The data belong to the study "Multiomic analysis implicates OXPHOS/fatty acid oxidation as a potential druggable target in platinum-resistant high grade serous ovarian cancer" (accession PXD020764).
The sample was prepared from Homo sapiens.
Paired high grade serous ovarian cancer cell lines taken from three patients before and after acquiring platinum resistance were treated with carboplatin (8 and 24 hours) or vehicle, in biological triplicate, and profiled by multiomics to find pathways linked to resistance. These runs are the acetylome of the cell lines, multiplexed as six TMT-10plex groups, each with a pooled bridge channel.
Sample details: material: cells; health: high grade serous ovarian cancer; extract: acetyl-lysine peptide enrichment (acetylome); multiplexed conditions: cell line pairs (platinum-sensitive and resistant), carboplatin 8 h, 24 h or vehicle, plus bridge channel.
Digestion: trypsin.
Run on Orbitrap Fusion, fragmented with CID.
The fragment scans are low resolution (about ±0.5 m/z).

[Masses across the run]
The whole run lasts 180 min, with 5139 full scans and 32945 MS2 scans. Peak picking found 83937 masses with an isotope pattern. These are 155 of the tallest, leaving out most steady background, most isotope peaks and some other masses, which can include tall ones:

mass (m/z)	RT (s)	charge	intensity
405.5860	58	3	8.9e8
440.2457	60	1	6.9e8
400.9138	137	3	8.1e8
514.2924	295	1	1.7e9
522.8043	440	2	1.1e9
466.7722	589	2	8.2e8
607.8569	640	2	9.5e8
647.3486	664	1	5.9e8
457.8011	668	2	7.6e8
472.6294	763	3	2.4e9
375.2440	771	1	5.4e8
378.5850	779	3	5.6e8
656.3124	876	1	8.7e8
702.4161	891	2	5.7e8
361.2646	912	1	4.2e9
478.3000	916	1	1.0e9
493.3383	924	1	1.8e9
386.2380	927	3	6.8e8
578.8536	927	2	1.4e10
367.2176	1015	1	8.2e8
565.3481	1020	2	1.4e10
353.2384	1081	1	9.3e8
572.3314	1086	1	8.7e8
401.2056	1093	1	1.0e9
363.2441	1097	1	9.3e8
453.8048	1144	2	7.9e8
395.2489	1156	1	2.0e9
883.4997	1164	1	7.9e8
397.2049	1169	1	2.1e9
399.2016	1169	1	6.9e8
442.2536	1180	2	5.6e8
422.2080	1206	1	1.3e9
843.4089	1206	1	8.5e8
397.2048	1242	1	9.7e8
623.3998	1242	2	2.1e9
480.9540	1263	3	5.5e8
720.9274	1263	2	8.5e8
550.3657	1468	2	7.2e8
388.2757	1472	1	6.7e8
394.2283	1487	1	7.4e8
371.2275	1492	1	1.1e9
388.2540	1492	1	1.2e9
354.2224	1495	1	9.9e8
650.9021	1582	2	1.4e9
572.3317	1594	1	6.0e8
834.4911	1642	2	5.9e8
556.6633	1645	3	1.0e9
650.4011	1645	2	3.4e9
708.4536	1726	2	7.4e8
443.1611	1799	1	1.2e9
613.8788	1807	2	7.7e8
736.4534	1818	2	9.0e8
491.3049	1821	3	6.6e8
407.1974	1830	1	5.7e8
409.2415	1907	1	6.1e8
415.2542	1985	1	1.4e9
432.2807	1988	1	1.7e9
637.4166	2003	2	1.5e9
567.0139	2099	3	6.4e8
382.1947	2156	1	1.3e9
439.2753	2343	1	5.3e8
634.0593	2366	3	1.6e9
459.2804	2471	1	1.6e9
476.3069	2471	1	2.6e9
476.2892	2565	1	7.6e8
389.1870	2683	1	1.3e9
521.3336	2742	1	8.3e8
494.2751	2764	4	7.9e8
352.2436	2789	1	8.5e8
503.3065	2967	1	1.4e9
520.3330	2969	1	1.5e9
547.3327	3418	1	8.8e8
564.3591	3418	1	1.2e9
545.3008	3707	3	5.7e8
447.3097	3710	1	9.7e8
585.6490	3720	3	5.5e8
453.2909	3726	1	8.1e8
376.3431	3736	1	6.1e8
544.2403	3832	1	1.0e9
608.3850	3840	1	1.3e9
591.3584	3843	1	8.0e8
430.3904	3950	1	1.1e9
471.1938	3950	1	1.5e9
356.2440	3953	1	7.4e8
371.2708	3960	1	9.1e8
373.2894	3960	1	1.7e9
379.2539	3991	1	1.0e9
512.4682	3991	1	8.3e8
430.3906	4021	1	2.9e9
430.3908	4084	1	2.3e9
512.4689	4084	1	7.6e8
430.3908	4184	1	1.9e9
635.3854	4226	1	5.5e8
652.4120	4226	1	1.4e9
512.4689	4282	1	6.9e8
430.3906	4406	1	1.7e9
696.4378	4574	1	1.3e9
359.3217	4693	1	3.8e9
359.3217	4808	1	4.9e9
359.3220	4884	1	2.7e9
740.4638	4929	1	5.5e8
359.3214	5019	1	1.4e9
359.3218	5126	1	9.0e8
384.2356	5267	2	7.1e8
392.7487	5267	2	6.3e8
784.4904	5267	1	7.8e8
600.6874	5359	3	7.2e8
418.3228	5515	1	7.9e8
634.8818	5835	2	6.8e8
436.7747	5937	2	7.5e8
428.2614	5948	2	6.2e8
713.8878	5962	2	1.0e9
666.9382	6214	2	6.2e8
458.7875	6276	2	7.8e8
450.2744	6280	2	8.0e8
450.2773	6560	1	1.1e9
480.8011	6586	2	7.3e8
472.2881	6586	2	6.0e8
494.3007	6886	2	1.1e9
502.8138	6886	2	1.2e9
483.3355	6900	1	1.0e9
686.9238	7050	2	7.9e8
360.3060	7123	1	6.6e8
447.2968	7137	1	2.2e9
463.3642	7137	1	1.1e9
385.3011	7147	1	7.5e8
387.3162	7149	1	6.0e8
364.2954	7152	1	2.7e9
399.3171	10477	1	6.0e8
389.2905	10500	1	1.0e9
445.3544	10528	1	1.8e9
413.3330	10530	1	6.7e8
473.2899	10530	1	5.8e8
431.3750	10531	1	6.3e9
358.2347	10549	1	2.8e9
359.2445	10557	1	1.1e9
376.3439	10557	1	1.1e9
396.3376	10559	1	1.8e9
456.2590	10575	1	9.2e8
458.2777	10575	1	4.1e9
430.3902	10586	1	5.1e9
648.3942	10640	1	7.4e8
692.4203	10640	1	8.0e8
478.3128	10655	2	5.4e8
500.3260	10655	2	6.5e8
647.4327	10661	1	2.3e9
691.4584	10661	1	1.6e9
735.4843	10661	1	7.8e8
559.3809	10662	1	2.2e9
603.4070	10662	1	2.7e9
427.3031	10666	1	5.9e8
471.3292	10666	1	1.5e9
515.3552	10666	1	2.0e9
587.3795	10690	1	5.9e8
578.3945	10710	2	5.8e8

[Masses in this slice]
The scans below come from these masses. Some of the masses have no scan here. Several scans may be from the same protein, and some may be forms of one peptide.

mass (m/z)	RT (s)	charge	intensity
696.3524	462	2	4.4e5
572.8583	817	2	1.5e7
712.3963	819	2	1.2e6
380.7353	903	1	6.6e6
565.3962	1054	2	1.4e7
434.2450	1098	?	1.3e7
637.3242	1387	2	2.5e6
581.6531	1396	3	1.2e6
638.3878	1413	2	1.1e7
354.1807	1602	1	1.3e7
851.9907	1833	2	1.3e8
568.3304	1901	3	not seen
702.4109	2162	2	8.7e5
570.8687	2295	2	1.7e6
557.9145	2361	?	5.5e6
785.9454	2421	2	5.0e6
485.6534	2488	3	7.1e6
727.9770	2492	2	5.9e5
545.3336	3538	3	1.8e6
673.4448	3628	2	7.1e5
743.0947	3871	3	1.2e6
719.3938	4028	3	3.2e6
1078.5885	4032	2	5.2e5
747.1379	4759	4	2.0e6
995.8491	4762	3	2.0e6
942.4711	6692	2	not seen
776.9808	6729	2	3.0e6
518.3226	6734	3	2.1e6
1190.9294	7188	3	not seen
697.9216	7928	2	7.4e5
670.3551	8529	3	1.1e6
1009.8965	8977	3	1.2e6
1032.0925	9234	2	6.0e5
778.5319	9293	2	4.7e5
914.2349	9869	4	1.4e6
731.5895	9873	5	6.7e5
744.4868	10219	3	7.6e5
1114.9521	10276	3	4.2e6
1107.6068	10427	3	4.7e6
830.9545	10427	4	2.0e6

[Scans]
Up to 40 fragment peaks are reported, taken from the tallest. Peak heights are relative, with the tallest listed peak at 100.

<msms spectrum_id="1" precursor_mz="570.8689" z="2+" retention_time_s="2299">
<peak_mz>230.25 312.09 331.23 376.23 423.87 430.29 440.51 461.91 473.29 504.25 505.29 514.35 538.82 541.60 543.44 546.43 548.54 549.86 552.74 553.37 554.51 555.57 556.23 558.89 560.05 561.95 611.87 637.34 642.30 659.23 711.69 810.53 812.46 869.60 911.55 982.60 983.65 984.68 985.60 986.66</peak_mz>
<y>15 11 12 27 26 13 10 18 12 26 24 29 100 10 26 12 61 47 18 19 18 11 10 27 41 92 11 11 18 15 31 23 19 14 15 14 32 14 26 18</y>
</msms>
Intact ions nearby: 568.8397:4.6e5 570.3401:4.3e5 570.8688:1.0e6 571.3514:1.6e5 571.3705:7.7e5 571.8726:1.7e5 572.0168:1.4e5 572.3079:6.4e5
What it could be:
* (tmt)-TVIVK(ac)GPR, 99%
Peak identities: 711.69 y(6), 810.53 y(7) +V, 331.23 b(1) +(tmt)-T, 430.29 b(2) +V, 543.44 b(3) +I, 642.30 b(4) +V, 812.46 b(5) +K(ac), 869.60 b(6) +G, 312.09 y(3)-NH3, 561.95 p-H2O²⁺

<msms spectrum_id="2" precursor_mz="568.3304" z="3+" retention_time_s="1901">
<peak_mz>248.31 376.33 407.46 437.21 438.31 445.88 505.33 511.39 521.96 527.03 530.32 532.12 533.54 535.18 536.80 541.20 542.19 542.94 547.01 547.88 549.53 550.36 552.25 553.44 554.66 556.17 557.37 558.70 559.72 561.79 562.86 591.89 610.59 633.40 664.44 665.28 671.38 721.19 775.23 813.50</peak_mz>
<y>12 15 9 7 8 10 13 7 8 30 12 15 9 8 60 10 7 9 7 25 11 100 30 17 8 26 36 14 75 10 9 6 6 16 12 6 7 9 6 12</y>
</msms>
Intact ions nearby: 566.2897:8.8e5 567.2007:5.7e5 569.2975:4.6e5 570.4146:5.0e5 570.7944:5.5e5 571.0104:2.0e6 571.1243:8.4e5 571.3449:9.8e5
What it could be:
* (tmt)-SSQPLASK(ac)QEK(tmt), 90%
Peak identities: 376.33 y(1) +K(tmt), 505.33 y(2) +E, 633.40 y(3) +Q, 445.88 y(5)²⁺ +SK(ac), 813.50 b(6), 407.46 b(6)²⁺, 664.44 b(10)²⁺, 527.03 b(8)-H2O²⁺

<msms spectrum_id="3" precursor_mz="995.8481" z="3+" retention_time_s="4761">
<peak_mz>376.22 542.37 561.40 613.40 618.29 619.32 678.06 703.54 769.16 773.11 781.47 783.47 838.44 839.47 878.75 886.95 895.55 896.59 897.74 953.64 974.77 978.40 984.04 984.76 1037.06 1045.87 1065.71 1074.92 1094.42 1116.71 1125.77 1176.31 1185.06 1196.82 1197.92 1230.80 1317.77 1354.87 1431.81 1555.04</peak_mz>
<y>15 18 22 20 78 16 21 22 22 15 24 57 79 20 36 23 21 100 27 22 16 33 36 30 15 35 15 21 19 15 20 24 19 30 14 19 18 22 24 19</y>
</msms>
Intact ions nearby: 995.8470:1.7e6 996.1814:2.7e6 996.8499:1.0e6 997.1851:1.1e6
What it could be:
* (tmt)-QIAAK(ac)IGGDAGTSLNSNDYGYGGQK(tmt), 99%
Peak identities: 376.22 y(1) +K(tmt), 561.40 y(3) +GQ, 618.29 y(4) +G, 781.47 y(5) +Y, 838.44 y(6) +G, 1116.71 y(8) +DY, 1230.80 y(9) +N, 1317.77 y(10) +S, 1431.81 y(11) +N, 773.11 y(12)²⁺ +L, 895.55 y(15)²⁺ +GTS, 1045.87 y(19)²⁺, 542.37 b(3) +(tmt)-QIA, 613.40 b(4) +A, 783.47 b(5) +K(ac), 896.59 b(6) +I, 953.64 b(7) +G, 1125.77 b(9) +GD, 1196.82 b(10) +A, 1354.87 b(12) +GT, 678.06 b(12)²⁺, 1555.04 b(14) +SL, 878.75 b(16)²⁺ +NS, 1074.92 b(19)²⁺ +NDY, 1185.06 b(21)²⁺ +GY, 769.16 b(14)-H2O²⁺, 984.04 b(18)-H2O²⁺, 1065.71 b(19)-H2O²⁺, 619.32 y(4) isotope, 839.47 y(6) isotope, 897.74 b(6) isotope, 1197.92 b(10) isotope

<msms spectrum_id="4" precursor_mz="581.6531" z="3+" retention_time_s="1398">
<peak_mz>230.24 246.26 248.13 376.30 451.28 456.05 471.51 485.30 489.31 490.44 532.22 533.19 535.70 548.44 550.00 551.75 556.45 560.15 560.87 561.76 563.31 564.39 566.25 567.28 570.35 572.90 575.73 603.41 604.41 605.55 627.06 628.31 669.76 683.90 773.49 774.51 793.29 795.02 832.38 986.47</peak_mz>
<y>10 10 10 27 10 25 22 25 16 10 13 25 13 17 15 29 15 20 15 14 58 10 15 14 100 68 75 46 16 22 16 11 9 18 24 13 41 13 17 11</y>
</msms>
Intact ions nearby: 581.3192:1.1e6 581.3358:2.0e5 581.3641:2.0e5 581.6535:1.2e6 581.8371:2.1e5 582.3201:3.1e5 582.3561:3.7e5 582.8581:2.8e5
What it could be:
* (tmt)-GMDNQGHK(ac)NLK(tmt) picked at isotope +1, 99%
Peak identities: 376.30 y(1) +K(tmt), 489.31 y(2) +L, 603.41 y(3) +N, 773.49 y(4) +K(ac), 456.05 y(5)²⁺ +H, 548.44 y(7)²⁺ +QG, 605.55 y(8)²⁺ +N, 533.19 b(3) +(tmt)-GMD, 832.38 b(6) +NQG, 485.30 b(7)²⁺ +H, 570.35 b(8)²⁺ +K(ac), 683.90 b(10)²⁺ +NL, 604.41 y(3) isotope, 774.51 y(4) isotope

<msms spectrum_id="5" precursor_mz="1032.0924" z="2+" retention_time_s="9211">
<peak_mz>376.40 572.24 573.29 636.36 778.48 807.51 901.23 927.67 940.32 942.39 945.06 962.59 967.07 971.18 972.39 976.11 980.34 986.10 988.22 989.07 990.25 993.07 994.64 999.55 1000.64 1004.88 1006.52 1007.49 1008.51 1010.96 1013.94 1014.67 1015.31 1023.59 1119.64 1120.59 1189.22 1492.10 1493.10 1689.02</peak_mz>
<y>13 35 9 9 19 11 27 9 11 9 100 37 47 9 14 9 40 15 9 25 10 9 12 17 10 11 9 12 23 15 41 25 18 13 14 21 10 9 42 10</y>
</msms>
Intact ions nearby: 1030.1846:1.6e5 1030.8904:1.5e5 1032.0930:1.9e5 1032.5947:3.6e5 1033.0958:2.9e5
What it could be:
* (tmt)-VQDGLSDIAEK(ac)FLK(tmt), 90%
Peak identities: 376.40 y(1) +K(tmt), 636.36 y(3) +FL, 1006.52 y(6) +AEK(ac), 1119.64 y(7) +I, 572.24 b(3) +(tmt)-VQD, 573.29 b(3) isotope

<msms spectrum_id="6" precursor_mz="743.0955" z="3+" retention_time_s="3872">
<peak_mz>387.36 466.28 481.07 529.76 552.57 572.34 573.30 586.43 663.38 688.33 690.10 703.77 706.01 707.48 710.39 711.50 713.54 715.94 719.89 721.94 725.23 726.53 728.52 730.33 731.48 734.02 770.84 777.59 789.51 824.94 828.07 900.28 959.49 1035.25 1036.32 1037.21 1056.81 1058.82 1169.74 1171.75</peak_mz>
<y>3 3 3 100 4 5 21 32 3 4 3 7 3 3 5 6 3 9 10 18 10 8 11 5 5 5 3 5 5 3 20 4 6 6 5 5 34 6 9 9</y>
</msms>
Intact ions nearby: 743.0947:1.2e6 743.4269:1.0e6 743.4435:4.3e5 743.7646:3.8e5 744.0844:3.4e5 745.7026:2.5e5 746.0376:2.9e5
What it could be:
* (tmt)-K(tmt)GEK(ac)DIPGLTDTTVPR, 99%
Peak identities: 573.30 y(5), 688.33 y(6) +D, 789.51 y(7) +T, 959.49 y(9) +GL, 1056.81 y(10) +P, 1169.74 y(11) +I, 387.36 b(3)²⁺ +(tmt)-K(tmt)GE, 1058.82 b(5) +K(ac)D, 529.76 b(5)²⁺, 1171.75 b(6) +I, 663.38 b(8)²⁺ +PG, 719.89 b(9)²⁺ +L, 828.07 b(11)²⁺ +TD, 586.43 b(6)²⁺ or b(12)³⁺

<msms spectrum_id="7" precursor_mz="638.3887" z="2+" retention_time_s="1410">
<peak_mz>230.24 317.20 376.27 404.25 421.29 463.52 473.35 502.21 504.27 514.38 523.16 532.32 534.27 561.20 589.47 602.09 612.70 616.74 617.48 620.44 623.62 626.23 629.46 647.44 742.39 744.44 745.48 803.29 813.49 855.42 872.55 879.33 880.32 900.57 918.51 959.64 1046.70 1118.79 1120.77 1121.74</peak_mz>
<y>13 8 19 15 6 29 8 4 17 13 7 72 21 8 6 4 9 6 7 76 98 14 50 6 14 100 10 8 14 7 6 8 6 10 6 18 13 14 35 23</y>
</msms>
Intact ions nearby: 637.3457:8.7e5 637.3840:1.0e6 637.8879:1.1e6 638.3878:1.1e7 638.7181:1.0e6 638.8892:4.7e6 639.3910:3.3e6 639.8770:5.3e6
What it could be:
* (tmt)-SSQPLASK(tmt), 99%
Peak identities: 463.52 y(2) +SK(tmt), 534.27 y(3) +A, 647.44 y(4) +L, 744.44 y(5) +P, 959.64 y(7) +SQ, 317.20 b(1) +(tmt)-S, 404.25 b(2) +S, 532.32 b(3) +Q, 742.39 b(5) +PL, 813.49 b(6) +A, 900.57 b(7) +S, 855.42 y(6)-NH3, 514.38 b(3)-H2O, 504.27 a(3), 376.27 y(1) or a(2), 745.48 y(5) isotope

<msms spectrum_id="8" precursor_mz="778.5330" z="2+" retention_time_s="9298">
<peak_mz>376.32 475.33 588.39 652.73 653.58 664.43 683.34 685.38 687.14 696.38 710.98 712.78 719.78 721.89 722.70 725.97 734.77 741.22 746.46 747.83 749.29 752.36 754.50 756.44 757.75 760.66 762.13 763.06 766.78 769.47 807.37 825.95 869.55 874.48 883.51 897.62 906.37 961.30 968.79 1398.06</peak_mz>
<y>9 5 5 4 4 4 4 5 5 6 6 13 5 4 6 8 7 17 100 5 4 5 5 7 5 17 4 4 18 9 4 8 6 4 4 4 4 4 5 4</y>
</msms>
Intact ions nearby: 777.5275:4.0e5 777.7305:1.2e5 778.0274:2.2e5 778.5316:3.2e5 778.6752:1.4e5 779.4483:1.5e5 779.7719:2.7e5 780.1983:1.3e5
What it could be:
* (tmt)-LSVLNLVIVK(tmt), 75%
Peak identities: 376.32 y(1) +K(tmt), 475.33 y(2) +V, 588.39 y(3) +I, 756.44 b(5), 869.55 b(6) +L, 897.62 y(6)-NH3, 769.47 p-H2O²⁺

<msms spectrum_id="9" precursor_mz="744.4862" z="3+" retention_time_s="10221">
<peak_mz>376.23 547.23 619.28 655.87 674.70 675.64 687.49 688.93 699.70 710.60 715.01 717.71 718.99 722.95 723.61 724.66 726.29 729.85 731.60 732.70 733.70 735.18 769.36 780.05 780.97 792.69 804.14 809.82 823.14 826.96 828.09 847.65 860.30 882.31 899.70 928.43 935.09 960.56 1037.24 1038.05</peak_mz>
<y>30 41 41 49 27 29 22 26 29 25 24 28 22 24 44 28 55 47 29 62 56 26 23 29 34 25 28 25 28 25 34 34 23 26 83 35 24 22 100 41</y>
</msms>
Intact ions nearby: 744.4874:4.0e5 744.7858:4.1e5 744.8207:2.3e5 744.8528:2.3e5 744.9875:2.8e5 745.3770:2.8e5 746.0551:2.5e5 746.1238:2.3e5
What it could be:
* (tmt)-VNVNLLIYLLNK(tmt)K(tmt), 99%
Peak identities: 376.23 y(1) +K(tmt), 847.65 y(3) +NK(tmt), 960.56 y(4) +L, 619.28 y(6)²⁺ +YL, 675.64 y(7)²⁺ +I, 769.36 b(5), 928.43 b(12)²⁺

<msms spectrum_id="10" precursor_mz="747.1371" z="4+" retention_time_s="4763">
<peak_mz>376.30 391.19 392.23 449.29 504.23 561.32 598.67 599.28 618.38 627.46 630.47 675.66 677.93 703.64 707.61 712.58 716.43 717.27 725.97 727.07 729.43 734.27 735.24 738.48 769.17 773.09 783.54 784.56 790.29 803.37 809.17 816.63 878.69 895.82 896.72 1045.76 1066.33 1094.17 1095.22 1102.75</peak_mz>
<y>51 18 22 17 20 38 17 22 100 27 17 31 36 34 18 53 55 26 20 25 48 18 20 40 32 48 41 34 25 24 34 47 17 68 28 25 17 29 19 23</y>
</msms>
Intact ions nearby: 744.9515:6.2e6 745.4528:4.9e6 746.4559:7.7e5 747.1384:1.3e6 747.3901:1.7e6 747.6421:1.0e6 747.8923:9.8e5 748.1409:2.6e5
The same neutral mass as scan 3, at another charge and at about the same time. Shared peaks include scan 3's b(12)²⁺, b(16)²⁺, y(1), y(3), y(4), y(12)²⁺, y(15)²⁺ and y(19)²⁺.
What it could be:
* (tmt)-QIAAK(ac)IGGDAGTSLNSNDYGYGGQK(tmt), 99%
Peak identities: 376.30 y(1) +K(tmt), 504.23 y(2) +Q, 561.32 y(3) +G, 618.38 y(4) +G, 391.19 y(5)²⁺ +Y, 716.43 y(11)²⁺, 773.09 y(12)²⁺ +L, 816.63 y(13)²⁺ +S, 895.82 y(15)²⁺ +GT, 1045.76 y(19)²⁺, 783.54 b(5), 392.23 b(5)²⁺, 449.29 b(6)²⁺ +I, 627.46 b(11)²⁺, 677.93 b(12)²⁺ +T, 878.69 b(16)²⁺, 712.58 b(13)-H2O²⁺, 1094.17 b(20)-H2O²⁺

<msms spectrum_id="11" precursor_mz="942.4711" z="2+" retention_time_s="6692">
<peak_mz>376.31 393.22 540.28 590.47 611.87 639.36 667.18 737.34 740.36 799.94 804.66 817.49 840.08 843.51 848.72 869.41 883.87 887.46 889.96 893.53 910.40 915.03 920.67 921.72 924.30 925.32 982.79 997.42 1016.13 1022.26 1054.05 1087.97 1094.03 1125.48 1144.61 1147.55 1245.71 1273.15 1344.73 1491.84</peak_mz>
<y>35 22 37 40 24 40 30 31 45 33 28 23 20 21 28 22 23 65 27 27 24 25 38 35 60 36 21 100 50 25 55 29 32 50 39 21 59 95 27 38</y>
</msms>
What it could be:
* (tmt)-YFVTFPYPYMNGR, 99%
Peak identities: 737.34 y(6), 997.42 y(8) +PY, 1144.61 y(9) +F, 1245.71 y(10) +T, 1344.73 y(11) +V, 1491.84 y(12) +F, 393.22 b(1) +(tmt)-Y, 540.28 b(2) +F, 639.36 b(3) +V, 740.36 b(4) +T, 887.46 b(5) +F, 1147.55 b(7) +PY, 869.41 b(5)-H2O

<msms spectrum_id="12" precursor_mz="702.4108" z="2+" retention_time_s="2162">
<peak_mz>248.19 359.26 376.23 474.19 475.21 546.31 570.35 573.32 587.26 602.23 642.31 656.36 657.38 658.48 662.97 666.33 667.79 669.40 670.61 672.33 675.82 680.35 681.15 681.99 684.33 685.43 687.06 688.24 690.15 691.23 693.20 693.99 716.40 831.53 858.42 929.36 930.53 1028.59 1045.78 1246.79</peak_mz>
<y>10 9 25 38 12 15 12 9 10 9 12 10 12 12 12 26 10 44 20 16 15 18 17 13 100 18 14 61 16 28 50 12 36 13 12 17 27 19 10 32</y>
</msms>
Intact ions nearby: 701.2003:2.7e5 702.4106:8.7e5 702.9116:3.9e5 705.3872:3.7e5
What it could be:
* (tmt)-EDVDK(ac)AVK(tmt), 99%
Peak identities: 376.23 y(1) +K(tmt), 546.31 y(3) +AV, 716.40 y(4) +K(ac), 831.53 y(5) +D, 930.53 y(6) +V, 359.26 b(1) +(tmt)-E, 474.19 b(2) +D, 573.32 b(3) +V, 688.24 b(4) +D, 858.42 b(5) +K(ac), 929.36 b(6) +A, 1028.59 b(7) +V, 693.20 p-H2O²⁺

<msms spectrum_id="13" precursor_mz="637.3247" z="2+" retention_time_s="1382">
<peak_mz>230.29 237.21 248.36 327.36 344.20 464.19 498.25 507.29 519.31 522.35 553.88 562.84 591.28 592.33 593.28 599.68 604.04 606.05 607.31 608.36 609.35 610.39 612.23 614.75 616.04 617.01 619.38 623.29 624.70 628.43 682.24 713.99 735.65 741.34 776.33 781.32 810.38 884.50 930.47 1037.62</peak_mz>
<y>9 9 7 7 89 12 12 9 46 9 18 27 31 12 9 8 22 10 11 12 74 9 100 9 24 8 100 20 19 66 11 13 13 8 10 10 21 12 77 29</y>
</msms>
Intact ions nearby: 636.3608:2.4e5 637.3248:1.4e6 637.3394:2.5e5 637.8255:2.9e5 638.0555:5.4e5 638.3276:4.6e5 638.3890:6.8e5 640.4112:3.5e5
What it could be:
* (tmt)-NPGPSQGK(ac)SM, 99%
Peak identities: 237.21 y(2) +SM, 464.19 y(4) +GK(ac), 776.33 y(7) +PSQ, 930.47 y(9) +PG, 344.20 b(1) +(tmt)-N, 498.25 b(3) +PG, 682.24 b(5) +PS, 810.38 b(6) +Q, 1037.62 b(8) +GK(ac), 519.31 b(8)²⁺, 562.84 b(9)²⁺ +S, 628.43 p-H2O²⁺

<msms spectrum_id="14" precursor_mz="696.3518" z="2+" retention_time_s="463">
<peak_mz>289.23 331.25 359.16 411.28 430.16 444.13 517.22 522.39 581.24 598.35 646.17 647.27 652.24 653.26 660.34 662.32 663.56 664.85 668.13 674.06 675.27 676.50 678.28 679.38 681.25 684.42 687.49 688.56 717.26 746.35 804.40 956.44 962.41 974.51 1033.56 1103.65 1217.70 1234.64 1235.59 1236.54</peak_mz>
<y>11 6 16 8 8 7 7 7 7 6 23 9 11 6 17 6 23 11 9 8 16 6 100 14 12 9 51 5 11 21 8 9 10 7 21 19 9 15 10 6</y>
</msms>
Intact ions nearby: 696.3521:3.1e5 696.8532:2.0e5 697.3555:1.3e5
What it could be:
* (tmt)-EASEASK(ac)ENR, 99%
Peak identities: 289.23 y(2) +NR, 675.27 y(5) +SK(ac)E, 746.35 y(6) +A, 962.41 y(8) +SE, 1033.56 y(9) +A, 359.16 b(1) +(tmt)-E, 430.16 b(2) +A, 517.22 b(3) +S, 646.17 b(4) +E, 717.26 b(5) +A, 804.40 b(6) +S, 974.51 b(7) +K(ac), 1103.65 b(8) +E, 1217.70 b(9) +N, 956.44 b(7)-H2O, 331.25 a(1), 687.49 p-H2O²⁺, 647.27 b(4) isotope

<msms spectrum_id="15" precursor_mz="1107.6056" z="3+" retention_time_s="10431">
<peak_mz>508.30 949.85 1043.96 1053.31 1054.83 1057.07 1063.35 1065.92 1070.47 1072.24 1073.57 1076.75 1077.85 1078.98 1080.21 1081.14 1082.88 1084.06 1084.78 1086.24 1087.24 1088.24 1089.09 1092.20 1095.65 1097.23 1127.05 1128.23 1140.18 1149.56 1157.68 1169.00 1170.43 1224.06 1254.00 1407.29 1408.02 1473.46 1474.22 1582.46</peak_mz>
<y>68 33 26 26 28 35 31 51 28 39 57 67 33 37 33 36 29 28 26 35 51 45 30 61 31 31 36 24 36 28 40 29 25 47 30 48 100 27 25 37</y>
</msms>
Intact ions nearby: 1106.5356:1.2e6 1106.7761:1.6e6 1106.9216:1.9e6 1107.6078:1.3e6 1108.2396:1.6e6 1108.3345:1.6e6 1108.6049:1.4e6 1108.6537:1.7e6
What it could be:
* (tmt)-YDPSIGIYGLDFYVVLGRPGFSIADK(tmt), 60%
Peak identities: 949.85 y(15)²⁺, 1092.20 y(18)²⁺ +GLD, 1407.29 y(24)²⁺, 508.30 b(2) +(tmt)-YD, 1473.46 b(25)²⁺, 1054.83 y(17)-H2O²⁺, 1169.00 b(19)-H2O²⁺, 1063.35 y(8) or y(17)²⁺

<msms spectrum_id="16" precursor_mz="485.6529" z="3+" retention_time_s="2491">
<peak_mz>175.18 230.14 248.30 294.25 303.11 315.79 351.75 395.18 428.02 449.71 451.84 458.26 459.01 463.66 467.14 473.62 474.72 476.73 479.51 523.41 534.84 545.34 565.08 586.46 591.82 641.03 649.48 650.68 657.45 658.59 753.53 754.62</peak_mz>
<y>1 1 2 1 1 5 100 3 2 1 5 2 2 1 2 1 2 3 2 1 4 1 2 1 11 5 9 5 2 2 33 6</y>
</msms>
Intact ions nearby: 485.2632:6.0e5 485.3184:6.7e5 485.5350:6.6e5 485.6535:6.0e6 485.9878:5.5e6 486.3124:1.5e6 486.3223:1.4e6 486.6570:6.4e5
What it could be:
* (tmt)-K(tmt)DPVK(ac)IVR, 98%
Peak identities: 753.53 y(6), 351.75 b(2)²⁺ +(tmt)-K(tmt)D, 534.84 b(5)²⁺ +PVK(ac), 591.82 b(6)²⁺ +I, 641.03 b(7)²⁺ +V, 754.62 y(6) isotope

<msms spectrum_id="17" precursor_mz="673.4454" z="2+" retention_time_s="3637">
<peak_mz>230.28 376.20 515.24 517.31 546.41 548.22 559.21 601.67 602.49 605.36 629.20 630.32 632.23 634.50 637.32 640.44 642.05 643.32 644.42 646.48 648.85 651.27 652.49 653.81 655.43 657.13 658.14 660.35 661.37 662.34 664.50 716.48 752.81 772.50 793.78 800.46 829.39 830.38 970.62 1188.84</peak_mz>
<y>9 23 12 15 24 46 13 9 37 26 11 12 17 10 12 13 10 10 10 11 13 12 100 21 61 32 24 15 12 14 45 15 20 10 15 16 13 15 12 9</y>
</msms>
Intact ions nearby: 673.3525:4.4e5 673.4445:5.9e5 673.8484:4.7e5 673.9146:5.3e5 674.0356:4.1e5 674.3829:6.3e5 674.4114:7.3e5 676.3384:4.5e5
What it could be:
* (tmt)-TSVIK(ac)GIK(tmt), 98%
Peak identities: 376.20 y(1) +K(tmt), 546.41 y(3) +GI, 716.48 y(4) +K(ac), 517.31 b(3) +(tmt)-TSV, 630.32 b(4) +I, 800.46 b(5) +K(ac), 970.62 b(7) +GI, 772.50 a(5), 664.50 p-H2O²⁺

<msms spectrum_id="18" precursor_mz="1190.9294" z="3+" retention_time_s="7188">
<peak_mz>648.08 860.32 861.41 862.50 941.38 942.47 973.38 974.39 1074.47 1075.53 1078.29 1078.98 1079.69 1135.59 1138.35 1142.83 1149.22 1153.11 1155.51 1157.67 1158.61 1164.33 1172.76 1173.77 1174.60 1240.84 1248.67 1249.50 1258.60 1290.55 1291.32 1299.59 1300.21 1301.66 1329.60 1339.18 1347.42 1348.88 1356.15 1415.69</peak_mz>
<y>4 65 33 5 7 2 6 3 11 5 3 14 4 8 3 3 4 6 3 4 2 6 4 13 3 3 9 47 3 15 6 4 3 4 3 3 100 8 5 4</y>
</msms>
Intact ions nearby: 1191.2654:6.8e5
What it could be:
* (tmt)-IN(deam)SSPNVNTTASGVEDLNIIQVTIPDDDNER, 30%
* (tmt)-INSSPN(deam)VNTTASGVEDLNIIQVTIPDDDNER, 25%
* (tmt)-INSSPNVN(deam)TTASGVEDLNIIQVTIPDDDNER, 20%
* (tmt)-INSSPNVNTTASGVEDLN(deam)IIQVTIPDDDNER, 5%
The peaks do not settle the modification site.
Peak identities (top candidate): 860.32 y(7), 973.38 y(8) +I, 1074.47 y(9) +T, 1301.66 y(11) +QV, 1078.29 y(19)²⁺, 1157.67 b(9), 1329.60 b(11) +TA, 1078.98 b(19)²⁺, 1135.59 b(20)²⁺ +I, 1249.50 b(22)²⁺ +QV, 1155.51 y(10)-H2O, 1290.55 b(23)-H2O²⁺, 1347.42 b(24)-H2O²⁺, 861.41 y(7) isotope, 974.39 y(8) isotope, 1075.53 y(9) isotope, 1158.61 b(9) isotope

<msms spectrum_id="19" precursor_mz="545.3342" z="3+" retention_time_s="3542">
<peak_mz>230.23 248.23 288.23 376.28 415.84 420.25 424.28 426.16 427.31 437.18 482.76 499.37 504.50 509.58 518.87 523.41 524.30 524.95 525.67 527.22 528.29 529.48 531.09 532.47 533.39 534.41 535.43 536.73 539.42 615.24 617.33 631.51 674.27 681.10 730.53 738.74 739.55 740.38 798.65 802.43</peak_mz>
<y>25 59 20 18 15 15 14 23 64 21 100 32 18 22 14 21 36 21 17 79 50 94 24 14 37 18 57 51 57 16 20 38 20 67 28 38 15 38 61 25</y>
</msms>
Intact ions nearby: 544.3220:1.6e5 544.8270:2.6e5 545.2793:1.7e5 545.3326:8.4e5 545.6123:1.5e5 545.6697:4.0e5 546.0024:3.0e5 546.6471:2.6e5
What it could be:
* (tmt)-HRPLNLGPFVVR, 98%
Peak identities: 617.33 y(5), 674.27 y(6) +G, 523.41 b(2) +(tmt)-HR, 424.28 b(5)²⁺ +PLN, 509.58 b(7)²⁺ +LG, 631.51 b(9)²⁺ +PF, 681.10 b(10)²⁺ +V, 730.53 b(11)²⁺ +V, 539.42 p-H2O³⁺

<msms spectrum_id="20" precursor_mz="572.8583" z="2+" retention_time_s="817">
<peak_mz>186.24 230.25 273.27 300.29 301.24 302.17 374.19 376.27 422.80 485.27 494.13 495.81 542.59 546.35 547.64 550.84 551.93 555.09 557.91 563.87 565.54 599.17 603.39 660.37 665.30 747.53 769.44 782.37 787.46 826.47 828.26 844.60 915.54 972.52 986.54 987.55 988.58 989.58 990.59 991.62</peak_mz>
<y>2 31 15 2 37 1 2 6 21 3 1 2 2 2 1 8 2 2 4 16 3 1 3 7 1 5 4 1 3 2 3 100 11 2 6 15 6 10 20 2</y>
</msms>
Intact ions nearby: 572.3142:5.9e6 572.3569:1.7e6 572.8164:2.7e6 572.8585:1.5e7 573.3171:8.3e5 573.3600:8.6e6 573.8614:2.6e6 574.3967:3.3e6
What it could be:
* (tmt)-APSGGK(ac)K(tmt), 99%
Peak identities: 376.27 y(1) +K(tmt), 546.35 y(2) +K(ac), 603.39 y(3) +G, 660.37 y(4) +G, 747.53 y(5) +S, 844.60 y(6) +P, 422.80 y(6)²⁺, 301.24 b(1) +(tmt)-A, 485.27 b(3) +PS, 769.44 b(6) +GGK(ac), 826.47 y(6)-H2O, 273.27 a(1), 563.87 p-H2O²⁺

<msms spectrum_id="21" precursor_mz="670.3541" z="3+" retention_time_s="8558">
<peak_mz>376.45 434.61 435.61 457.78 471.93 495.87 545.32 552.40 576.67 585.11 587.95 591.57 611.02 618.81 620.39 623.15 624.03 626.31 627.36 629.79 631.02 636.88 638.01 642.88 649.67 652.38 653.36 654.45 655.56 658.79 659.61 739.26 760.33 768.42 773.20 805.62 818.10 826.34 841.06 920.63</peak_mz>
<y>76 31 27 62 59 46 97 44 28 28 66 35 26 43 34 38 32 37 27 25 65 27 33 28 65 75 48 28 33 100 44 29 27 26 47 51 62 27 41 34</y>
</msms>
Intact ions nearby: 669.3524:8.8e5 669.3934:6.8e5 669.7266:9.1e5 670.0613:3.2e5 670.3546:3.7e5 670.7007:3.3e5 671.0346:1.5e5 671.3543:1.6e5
What it could be: no peptide assigned

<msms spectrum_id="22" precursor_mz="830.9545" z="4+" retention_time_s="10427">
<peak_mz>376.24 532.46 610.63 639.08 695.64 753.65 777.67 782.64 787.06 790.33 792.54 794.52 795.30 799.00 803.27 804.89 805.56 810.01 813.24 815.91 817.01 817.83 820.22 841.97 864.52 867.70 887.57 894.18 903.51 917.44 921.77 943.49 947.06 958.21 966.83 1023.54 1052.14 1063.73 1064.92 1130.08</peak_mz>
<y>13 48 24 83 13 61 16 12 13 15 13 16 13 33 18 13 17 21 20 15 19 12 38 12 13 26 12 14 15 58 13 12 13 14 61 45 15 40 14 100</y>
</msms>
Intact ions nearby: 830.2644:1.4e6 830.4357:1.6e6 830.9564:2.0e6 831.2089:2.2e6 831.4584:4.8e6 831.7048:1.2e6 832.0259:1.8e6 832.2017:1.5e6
What it could be:
* (tmt)-YDPSIGIYGLDFYVVLGRPGFSIADK(tmt), 90%
Peak identities: 376.24 y(1) +K(tmt), 1063.73 y(8), 532.46 y(8)²⁺, 610.63 y(9)²⁺ +R, 639.08 y(10)²⁺ +G, 695.64 y(11)²⁺ +L, 794.52 y(13)²⁺ +VV, 805.56 b(5), 917.44 b(14)²⁺, 1023.54 b(16)²⁺ +VL, 1130.08 b(18)²⁺ +GR, 966.83 b(15)²⁺ or y(7), 1064.92 y(8) isotope

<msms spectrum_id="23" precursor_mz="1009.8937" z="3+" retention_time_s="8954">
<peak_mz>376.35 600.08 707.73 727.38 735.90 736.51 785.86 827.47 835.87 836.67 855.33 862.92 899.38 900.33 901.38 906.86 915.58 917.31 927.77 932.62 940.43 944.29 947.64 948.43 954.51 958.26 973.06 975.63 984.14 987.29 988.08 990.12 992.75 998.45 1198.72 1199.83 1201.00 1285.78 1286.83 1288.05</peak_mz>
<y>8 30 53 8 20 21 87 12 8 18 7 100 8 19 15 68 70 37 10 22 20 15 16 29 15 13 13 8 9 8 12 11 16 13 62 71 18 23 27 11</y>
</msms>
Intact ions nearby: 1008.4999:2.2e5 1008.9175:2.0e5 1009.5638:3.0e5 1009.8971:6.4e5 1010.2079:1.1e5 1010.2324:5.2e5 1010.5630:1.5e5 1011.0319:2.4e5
What it could be:
* (tmt)-AGQ(deam)TVTIWAANAGVTASPPTDLIWK(tmt), 30%
* (tmt)-AGQTVTIWAAN(deam)AGVTASPPTDLIWK(tmt), 20%
The peaks do not settle the modification site.
Peak identities (top candidate): 376.35 y(1) +K(tmt), 1198.72 y(8), 600.08 y(8)²⁺, 1285.78 y(9) +S, 900.33 y(15)²⁺, 707.73 b(12)²⁺, 736.51 b(13)²⁺ +G, 785.86 b(14)²⁺ +V, 836.67 b(15)²⁺ +T, 915.58 b(17)²⁺ +AS, 727.38 b(13)-H2O²⁺, 827.47 b(15)-H2O²⁺, 862.92 b(16)-H2O²⁺, 906.86 b(17)-H2O²⁺

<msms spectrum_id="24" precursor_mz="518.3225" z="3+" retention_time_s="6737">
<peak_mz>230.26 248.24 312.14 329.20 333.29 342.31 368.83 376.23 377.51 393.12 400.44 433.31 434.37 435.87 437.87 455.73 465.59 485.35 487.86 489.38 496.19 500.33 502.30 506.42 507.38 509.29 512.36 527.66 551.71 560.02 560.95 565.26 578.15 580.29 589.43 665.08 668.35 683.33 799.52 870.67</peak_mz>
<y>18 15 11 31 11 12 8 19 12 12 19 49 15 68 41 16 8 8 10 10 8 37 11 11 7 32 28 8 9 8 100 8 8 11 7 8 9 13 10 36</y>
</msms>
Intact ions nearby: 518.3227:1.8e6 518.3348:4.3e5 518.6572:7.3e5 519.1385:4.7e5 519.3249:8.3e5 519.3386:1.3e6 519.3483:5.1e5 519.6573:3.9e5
What it could be:
* (tmt)-IVLLMAYSGK(tmt), 98%
Peak identities: 376.23 y(1) +K(tmt), 433.31 y(2) +G, 683.33 y(4) +YS, 342.31 y(4)²⁺, 377.51 y(5)²⁺ +A, 668.35 b(4), 799.52 b(5) +M, 400.44 b(5)²⁺, 870.67 b(6) +A, 435.87 b(6)²⁺, 560.95 b(8)²⁺ +YS, 589.43 b(9)²⁺ +G, 502.30 y(3)-H2O, 368.83 y(5)-H2O²⁺, 580.29 b(9)-H2O²⁺, 512.36 p-H2O³⁺, 434.37 y(2) isotope

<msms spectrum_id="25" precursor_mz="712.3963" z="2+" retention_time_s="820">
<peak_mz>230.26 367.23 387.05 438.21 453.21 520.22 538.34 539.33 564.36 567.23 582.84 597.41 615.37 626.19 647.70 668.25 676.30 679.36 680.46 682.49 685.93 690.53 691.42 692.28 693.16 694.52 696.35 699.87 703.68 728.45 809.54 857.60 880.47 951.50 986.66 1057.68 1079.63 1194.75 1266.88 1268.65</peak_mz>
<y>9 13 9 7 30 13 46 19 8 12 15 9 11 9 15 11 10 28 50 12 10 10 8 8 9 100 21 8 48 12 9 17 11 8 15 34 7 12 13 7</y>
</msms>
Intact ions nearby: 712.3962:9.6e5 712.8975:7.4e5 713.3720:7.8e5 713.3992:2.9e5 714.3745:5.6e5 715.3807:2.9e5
What it could be:
* (tmt)-HAEELAAQK(ac)R, 99%
Peak identities: 615.37 y(5), 728.45 y(6) +L, 857.60 y(7) +E, 986.66 y(8) +E, 1057.68 y(9) +A, 367.23 b(1) +(tmt)-H, 438.21 b(2) +A, 567.23 b(3) +E, 696.35 b(4) +E, 809.54 b(5) +L, 880.47 b(6) +A, 951.50 b(7) +A, 1079.63 b(8) +Q, 679.36 b(4)-NH3, 703.68 p-H2O²⁺

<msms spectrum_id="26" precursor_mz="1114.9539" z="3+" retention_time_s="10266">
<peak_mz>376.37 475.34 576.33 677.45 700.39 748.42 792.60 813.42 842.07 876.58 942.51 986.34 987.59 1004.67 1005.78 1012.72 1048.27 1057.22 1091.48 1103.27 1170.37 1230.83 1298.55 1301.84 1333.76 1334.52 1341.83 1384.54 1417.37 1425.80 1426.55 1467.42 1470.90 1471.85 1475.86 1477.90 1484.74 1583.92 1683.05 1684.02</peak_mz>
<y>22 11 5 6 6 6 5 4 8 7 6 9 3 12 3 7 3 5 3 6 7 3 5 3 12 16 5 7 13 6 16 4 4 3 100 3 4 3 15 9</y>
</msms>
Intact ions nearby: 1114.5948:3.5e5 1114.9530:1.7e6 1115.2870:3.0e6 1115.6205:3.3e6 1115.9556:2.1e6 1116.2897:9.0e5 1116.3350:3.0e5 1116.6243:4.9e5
What it could be:
* (tmt)-DELILEGNDIELVSNSAALIQQATTVK(tmt), 99%
Peak identities: 376.37 y(1) +K(tmt), 475.34 y(2) +V, 576.33 y(3) +T, 677.45 y(4) +T, 748.42 y(5) +A, 876.58 y(6) +Q, 1004.67 y(7) +Q, 1230.83 y(9) +LI, 1301.84 y(10) +A, 700.39 b(4), 813.42 b(5) +L, 1341.83 b(10), 1470.90 b(11) +E, 1583.92 b(12) +L, 1683.05 b(13) +V, 842.07 b(13)²⁺, 986.34 b(16)²⁺ +SNS, 1057.22 b(18)²⁺ +AA, 1170.37 b(20)²⁺ +LI, 1298.55 b(22)²⁺ +QQ, 1333.76 b(23)²⁺ +A, 1384.54 b(24)²⁺ +T, 1012.72 b(17)-H2O²⁺, 1048.27 b(18)-H2O²⁺, 1425.80 b(25)-H2O²⁺, 1426.55 y(25)-H2O²⁺ or b(25)-NH3²⁺, 1005.78 y(7) isotope, 1471.85 b(11) isotope, 1684.02 b(13) isotope

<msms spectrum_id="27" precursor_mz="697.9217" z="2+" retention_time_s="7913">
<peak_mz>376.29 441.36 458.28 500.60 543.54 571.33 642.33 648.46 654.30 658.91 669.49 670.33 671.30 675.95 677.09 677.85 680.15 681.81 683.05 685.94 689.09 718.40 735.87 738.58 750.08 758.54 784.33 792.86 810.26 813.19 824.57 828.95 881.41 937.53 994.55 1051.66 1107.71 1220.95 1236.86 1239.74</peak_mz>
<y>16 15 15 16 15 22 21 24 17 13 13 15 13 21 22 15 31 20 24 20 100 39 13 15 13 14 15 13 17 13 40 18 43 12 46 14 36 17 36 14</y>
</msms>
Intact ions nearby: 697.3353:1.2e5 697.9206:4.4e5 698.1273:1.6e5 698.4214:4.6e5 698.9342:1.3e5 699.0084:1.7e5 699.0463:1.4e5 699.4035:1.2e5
What it could be:
* (tmt)-NNIFYILLR, 99%
Peak identities: 824.57 y(6), 937.53 y(7) +I, 1051.66 y(8) +N, 458.28 b(2) +(tmt)-NN, 571.33 b(3) +I, 718.40 b(4) +F, 881.41 b(5) +Y, 994.55 b(6) +I, 1107.71 b(7) +L, 441.36 b(2)-NH3, 689.09 p-H2O²⁺

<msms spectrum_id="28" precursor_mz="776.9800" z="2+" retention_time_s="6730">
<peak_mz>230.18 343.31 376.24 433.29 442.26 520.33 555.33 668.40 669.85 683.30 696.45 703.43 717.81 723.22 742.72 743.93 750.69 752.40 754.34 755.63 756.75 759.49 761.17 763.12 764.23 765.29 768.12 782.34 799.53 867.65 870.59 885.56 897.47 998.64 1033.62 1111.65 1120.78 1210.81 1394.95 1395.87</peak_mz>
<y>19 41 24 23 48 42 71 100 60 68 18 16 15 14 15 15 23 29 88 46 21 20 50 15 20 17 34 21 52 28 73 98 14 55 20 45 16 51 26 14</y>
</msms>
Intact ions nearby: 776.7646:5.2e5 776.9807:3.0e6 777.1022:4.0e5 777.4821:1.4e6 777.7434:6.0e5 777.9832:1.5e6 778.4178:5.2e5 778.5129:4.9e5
The same neutral mass as scan 24, at another charge and at about the same time. Shared peaks include that scan's b(4), b(5), b(6), y(1), y(2) and y(4).
What it could be:
* (tmt)-IVLLMAYSGK(tmt), 99%
Peak identities: 376.24 y(1) +K(tmt), 433.29 y(2) +G, 520.33 y(3) +S, 683.30 y(4) +Y, 754.34 y(5) +A, 885.56 y(6) +M, 998.64 y(7) +L, 1111.65 y(8) +L, 1210.81 y(9) +V, 343.31 b(1) +(tmt)-I, 442.26 b(2) +V, 555.33 b(3) +L, 668.40 b(4) +L, 799.53 b(5) +M, 870.59 b(6) +A, 1033.62 b(7) +Y, 1120.78 b(8) +S, 768.12 p-H2O²⁺

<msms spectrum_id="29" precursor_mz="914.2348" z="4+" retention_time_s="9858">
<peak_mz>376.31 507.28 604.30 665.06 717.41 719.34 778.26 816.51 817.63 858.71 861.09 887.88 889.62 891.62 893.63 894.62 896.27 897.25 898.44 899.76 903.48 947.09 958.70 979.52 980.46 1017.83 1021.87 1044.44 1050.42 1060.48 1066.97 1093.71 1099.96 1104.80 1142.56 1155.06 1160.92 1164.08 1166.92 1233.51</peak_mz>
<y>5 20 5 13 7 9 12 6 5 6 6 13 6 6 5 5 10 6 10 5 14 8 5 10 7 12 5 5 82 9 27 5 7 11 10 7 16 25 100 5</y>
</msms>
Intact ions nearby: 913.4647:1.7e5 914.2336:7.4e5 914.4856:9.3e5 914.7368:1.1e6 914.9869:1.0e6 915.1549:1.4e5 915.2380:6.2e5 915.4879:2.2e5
What it could be:
* (tmt)-NIFLVAATLRPETMFGQTNC(cam)WVRPDMK(tmt), 99%
Peak identities: 376.31 y(1) +K(tmt), 507.28 y(2) +M, 719.34 y(4) +PD, 861.09 y(12)²⁺, 1050.42 y(15)²⁺ +TMF, 1017.83 y(24)³⁺, 717.41 b(4), 816.51 b(5) +V, 665.06 b(10)²⁺, 778.26 b(12)²⁺ +PE, 1142.56 y(7)-H2O, 1060.48 b(17)²⁺ or y(25)-H2O³⁺

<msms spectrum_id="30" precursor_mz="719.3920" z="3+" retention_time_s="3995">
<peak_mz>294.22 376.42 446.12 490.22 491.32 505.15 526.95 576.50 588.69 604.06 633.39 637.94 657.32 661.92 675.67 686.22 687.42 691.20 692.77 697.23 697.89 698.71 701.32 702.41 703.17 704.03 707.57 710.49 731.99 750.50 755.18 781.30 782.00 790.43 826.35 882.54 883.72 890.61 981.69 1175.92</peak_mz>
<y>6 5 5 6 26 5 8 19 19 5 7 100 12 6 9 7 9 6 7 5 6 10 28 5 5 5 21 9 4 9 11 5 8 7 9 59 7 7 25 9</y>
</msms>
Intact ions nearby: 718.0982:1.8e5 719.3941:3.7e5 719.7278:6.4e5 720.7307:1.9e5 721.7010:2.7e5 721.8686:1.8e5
What it could be:
* (tmt)-ANELPQPPVPEPANAGK(ac)R, 90%
Peak identities: 294.22 y(5)²⁺, 755.18 y(7) +PA, 981.69 y(9) +PE, 491.32 y(9)²⁺, 637.94 y(12)²⁺ +PPV, 657.32 b(4), 882.54 b(6) +PQ, 1175.92 b(9) +PPV, 588.69 b(9)²⁺, 701.32 b(11)²⁺ +PE, 883.72 b(6) isotope

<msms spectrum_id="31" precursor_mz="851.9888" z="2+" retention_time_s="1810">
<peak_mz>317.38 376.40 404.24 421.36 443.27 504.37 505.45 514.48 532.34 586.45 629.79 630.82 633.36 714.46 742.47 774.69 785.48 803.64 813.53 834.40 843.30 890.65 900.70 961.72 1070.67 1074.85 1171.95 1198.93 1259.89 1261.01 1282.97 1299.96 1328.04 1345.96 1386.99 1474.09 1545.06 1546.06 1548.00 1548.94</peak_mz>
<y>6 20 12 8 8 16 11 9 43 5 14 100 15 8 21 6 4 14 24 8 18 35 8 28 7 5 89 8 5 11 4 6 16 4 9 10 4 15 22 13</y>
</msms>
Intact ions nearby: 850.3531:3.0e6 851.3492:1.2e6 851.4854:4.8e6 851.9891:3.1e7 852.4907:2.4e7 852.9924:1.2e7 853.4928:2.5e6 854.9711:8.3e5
Relative to scan 7, the neutral mass is about 427.20 Da heavier. The peaks in common include that scan's b(1), b(2), b(3), b(5), b(6) and b(7). Moved by the same mass: that scan's y(2) to 890.65 (y(5) here), y(3) to 961.72 (y(6) here), y(4) to 1074.85 (y(7) here), y(5) to 1171.95 (y(8) here), y(7) to 1386.99 (y(10) here).
What it could be:
* (tmt)-SSQPLASK(ac)QEK(tmt), 99%
Peak identities: 633.36 y(3) +QEK(tmt), 803.64 y(4) +K(ac), 890.65 y(5) +S, 961.72 y(6) +A, 1074.85 y(7) +L, 1171.95 y(8) +P, 586.45 y(8)²⁺, 1299.96 y(9) +Q, 1386.99 y(10) +S, 317.38 b(1) +(tmt)-S, 404.24 b(2) +S, 532.34 b(3) +Q, 742.47 b(5) +PL, 813.53 b(6) +A, 900.70 b(7) +S, 1070.67 b(8) +K(ac), 1198.93 b(9) +Q, 1328.04 b(10) +E, 1282.97 y(9)-NH3, 514.48 b(3)-H2O, 504.37 a(3), 714.46 a(5), 376.40 y(1) or a(2), 843.30 p-H2O²⁺

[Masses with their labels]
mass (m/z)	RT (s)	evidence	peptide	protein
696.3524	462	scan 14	(tmt)-EASEASK(ac)ENR	LARP7
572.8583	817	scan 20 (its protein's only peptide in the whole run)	(tmt)-APSGGK(ac)K(tmt)	H2AX (rests on one peptide)
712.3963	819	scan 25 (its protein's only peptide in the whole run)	(tmt)-HAEELAAQK(ac)R	CCNT1 (rests on one peptide)
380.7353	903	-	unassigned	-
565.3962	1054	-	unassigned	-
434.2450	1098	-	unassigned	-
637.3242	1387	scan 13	(tmt)-NPGPSQGK(ac)SM	ATRX
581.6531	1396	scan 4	(tmt)-GMDNQGHK(ac)NLK(tmt) picked at isotope +1	ATRX
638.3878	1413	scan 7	(tmt)-SSQPLASK(tmt)	HMGA1
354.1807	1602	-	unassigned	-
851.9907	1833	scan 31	(tmt)-SSQPLASK(ac)QEK(tmt)	HMGA1
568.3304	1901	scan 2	(tmt)-SSQPLASK(ac)QEK(tmt)	HMGA1
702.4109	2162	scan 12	(tmt)-EDVDK(ac)AVK(tmt)	ALDH2 (or a close relative)
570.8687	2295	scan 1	(tmt)-TVIVK(ac)GPR	RPL9
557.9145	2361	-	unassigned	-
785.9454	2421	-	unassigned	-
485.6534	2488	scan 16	(tmt)-K(tmt)DPVK(ac)IVR	MCTS1 (or a close relative)
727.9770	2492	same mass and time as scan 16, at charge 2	(tmt)-K(tmt)DPVK(ac)IVR	MCTS1 (or a close relative)
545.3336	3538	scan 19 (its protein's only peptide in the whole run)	(tmt)-HRPLNLGPFVVR	MRPL1 (rests on one peptide)
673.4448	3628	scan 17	(tmt)-TSVIK(ac)GIK(tmt)	MCTS1 (or a close relative)
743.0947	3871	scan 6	(tmt)-K(tmt)GEK(ac)DIPGLTDTTVPR	RPS6
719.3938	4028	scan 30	(tmt)-ANELPQPPVPEPANAGK(ac)R	GTF2I
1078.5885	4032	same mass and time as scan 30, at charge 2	(tmt)-ANELPQPPVPEPANAGK(ac)R	GTF2I
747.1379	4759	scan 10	(tmt)-QIAAK(ac)IGGDAGTSLNSNDYGYGGQK(tmt)	FUBP1
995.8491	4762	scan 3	(tmt)-QIAAK(ac)IGGDAGTSLNSNDYGYGGQK(tmt)	FUBP1
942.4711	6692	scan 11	(tmt)-YFVTFPYPYMNGR	LARS1
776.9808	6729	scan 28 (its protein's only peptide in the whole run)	(tmt)-IVLLMAYSGK(tmt)	PUS1 (rests on one peptide)
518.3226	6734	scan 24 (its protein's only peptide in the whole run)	(tmt)-IVLLMAYSGK(tmt)	PUS1 (rests on one peptide)
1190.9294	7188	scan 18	(tmt)-IN(deam)SSPNVNTTASGVEDLNIIQVTIPDDDNER (site uncertain)	GTF2I
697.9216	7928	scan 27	(tmt)-NNIFYILLR	POLR3A
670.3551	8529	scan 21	unassigned	-
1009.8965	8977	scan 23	(tmt)-AGQ(deam)TVTIWAANAGVTASPPTDLIWK(tmt) (only a guess)	LMNB1, if the peptide is right
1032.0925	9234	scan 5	(tmt)-VQDGLSDIAEK(ac)FLK(tmt)	ATRX
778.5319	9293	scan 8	(tmt)-LSVLNLVIVK(tmt) (uncertain)	RPS6, if the peptide is right
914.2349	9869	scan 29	(tmt)-NIFLVAATLRPETMFGQTNC(cam)WVRPDMK(tmt)	LARS1
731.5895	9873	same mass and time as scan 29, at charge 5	(tmt)-NIFLVAATLRPETMFGQTNC(cam)WVRPDMK(tmt)	LARS1
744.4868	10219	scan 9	(tmt)-VNVNLLIYLLNK(tmt)K(tmt)	IQGAP2
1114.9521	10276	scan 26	(tmt)-DELILEGNDIELVSNSAALIQQATTVK(tmt)	RPL9
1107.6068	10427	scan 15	(tmt)-YDPSIGIYGLDFYVVLGRPGFSIADK(tmt) (uncertain)	RPL11, if the peptide is right
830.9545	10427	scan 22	(tmt)-YDPSIGIYGLDFYVVLGRPGFSIADK(tmt)	RPL11

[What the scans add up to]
- Scans 1 and 26: 2 peptides of Large ribosomal subunit protein uL6 (RPL9, P32969). These scans cover residues 24-31 and 142-168 of its 192 residues.
- Scans 2, 7 and 31: 2 peptides of High mobility group protein HMG-I/HMG-Y (HMGA1, P17096). These scans cover residues 8-18 of its 107 residues.
- Scans 4, 5 and 13: 3 peptides of Transcriptional regulator ATRX (ATRX, P46100). These scans cover residues 859-869, 957-970 and 2483-2492 of its 2492 residues.
- Scans 11 and 29: 2 peptides of Leucine--tRNA ligase, cytoplasmic (LARS1, Q9P2J5). These scans cover residues 46-58 and 286-312 of its 1176 residues.
- Scans 16 and 17: 2 peptides of Malignant T-cell-amplified sequence 1 (MCTS1, Q9ULC4). These scans cover residues 19-26 and 47-54 of its 181 residues. Each could also come from a close relative.
- Scans 18 and 30: 2 peptides of General transcription factor II-I (GTF2I, P78347). These scans cover residues 327-344 and 828-858 of its 998 residues.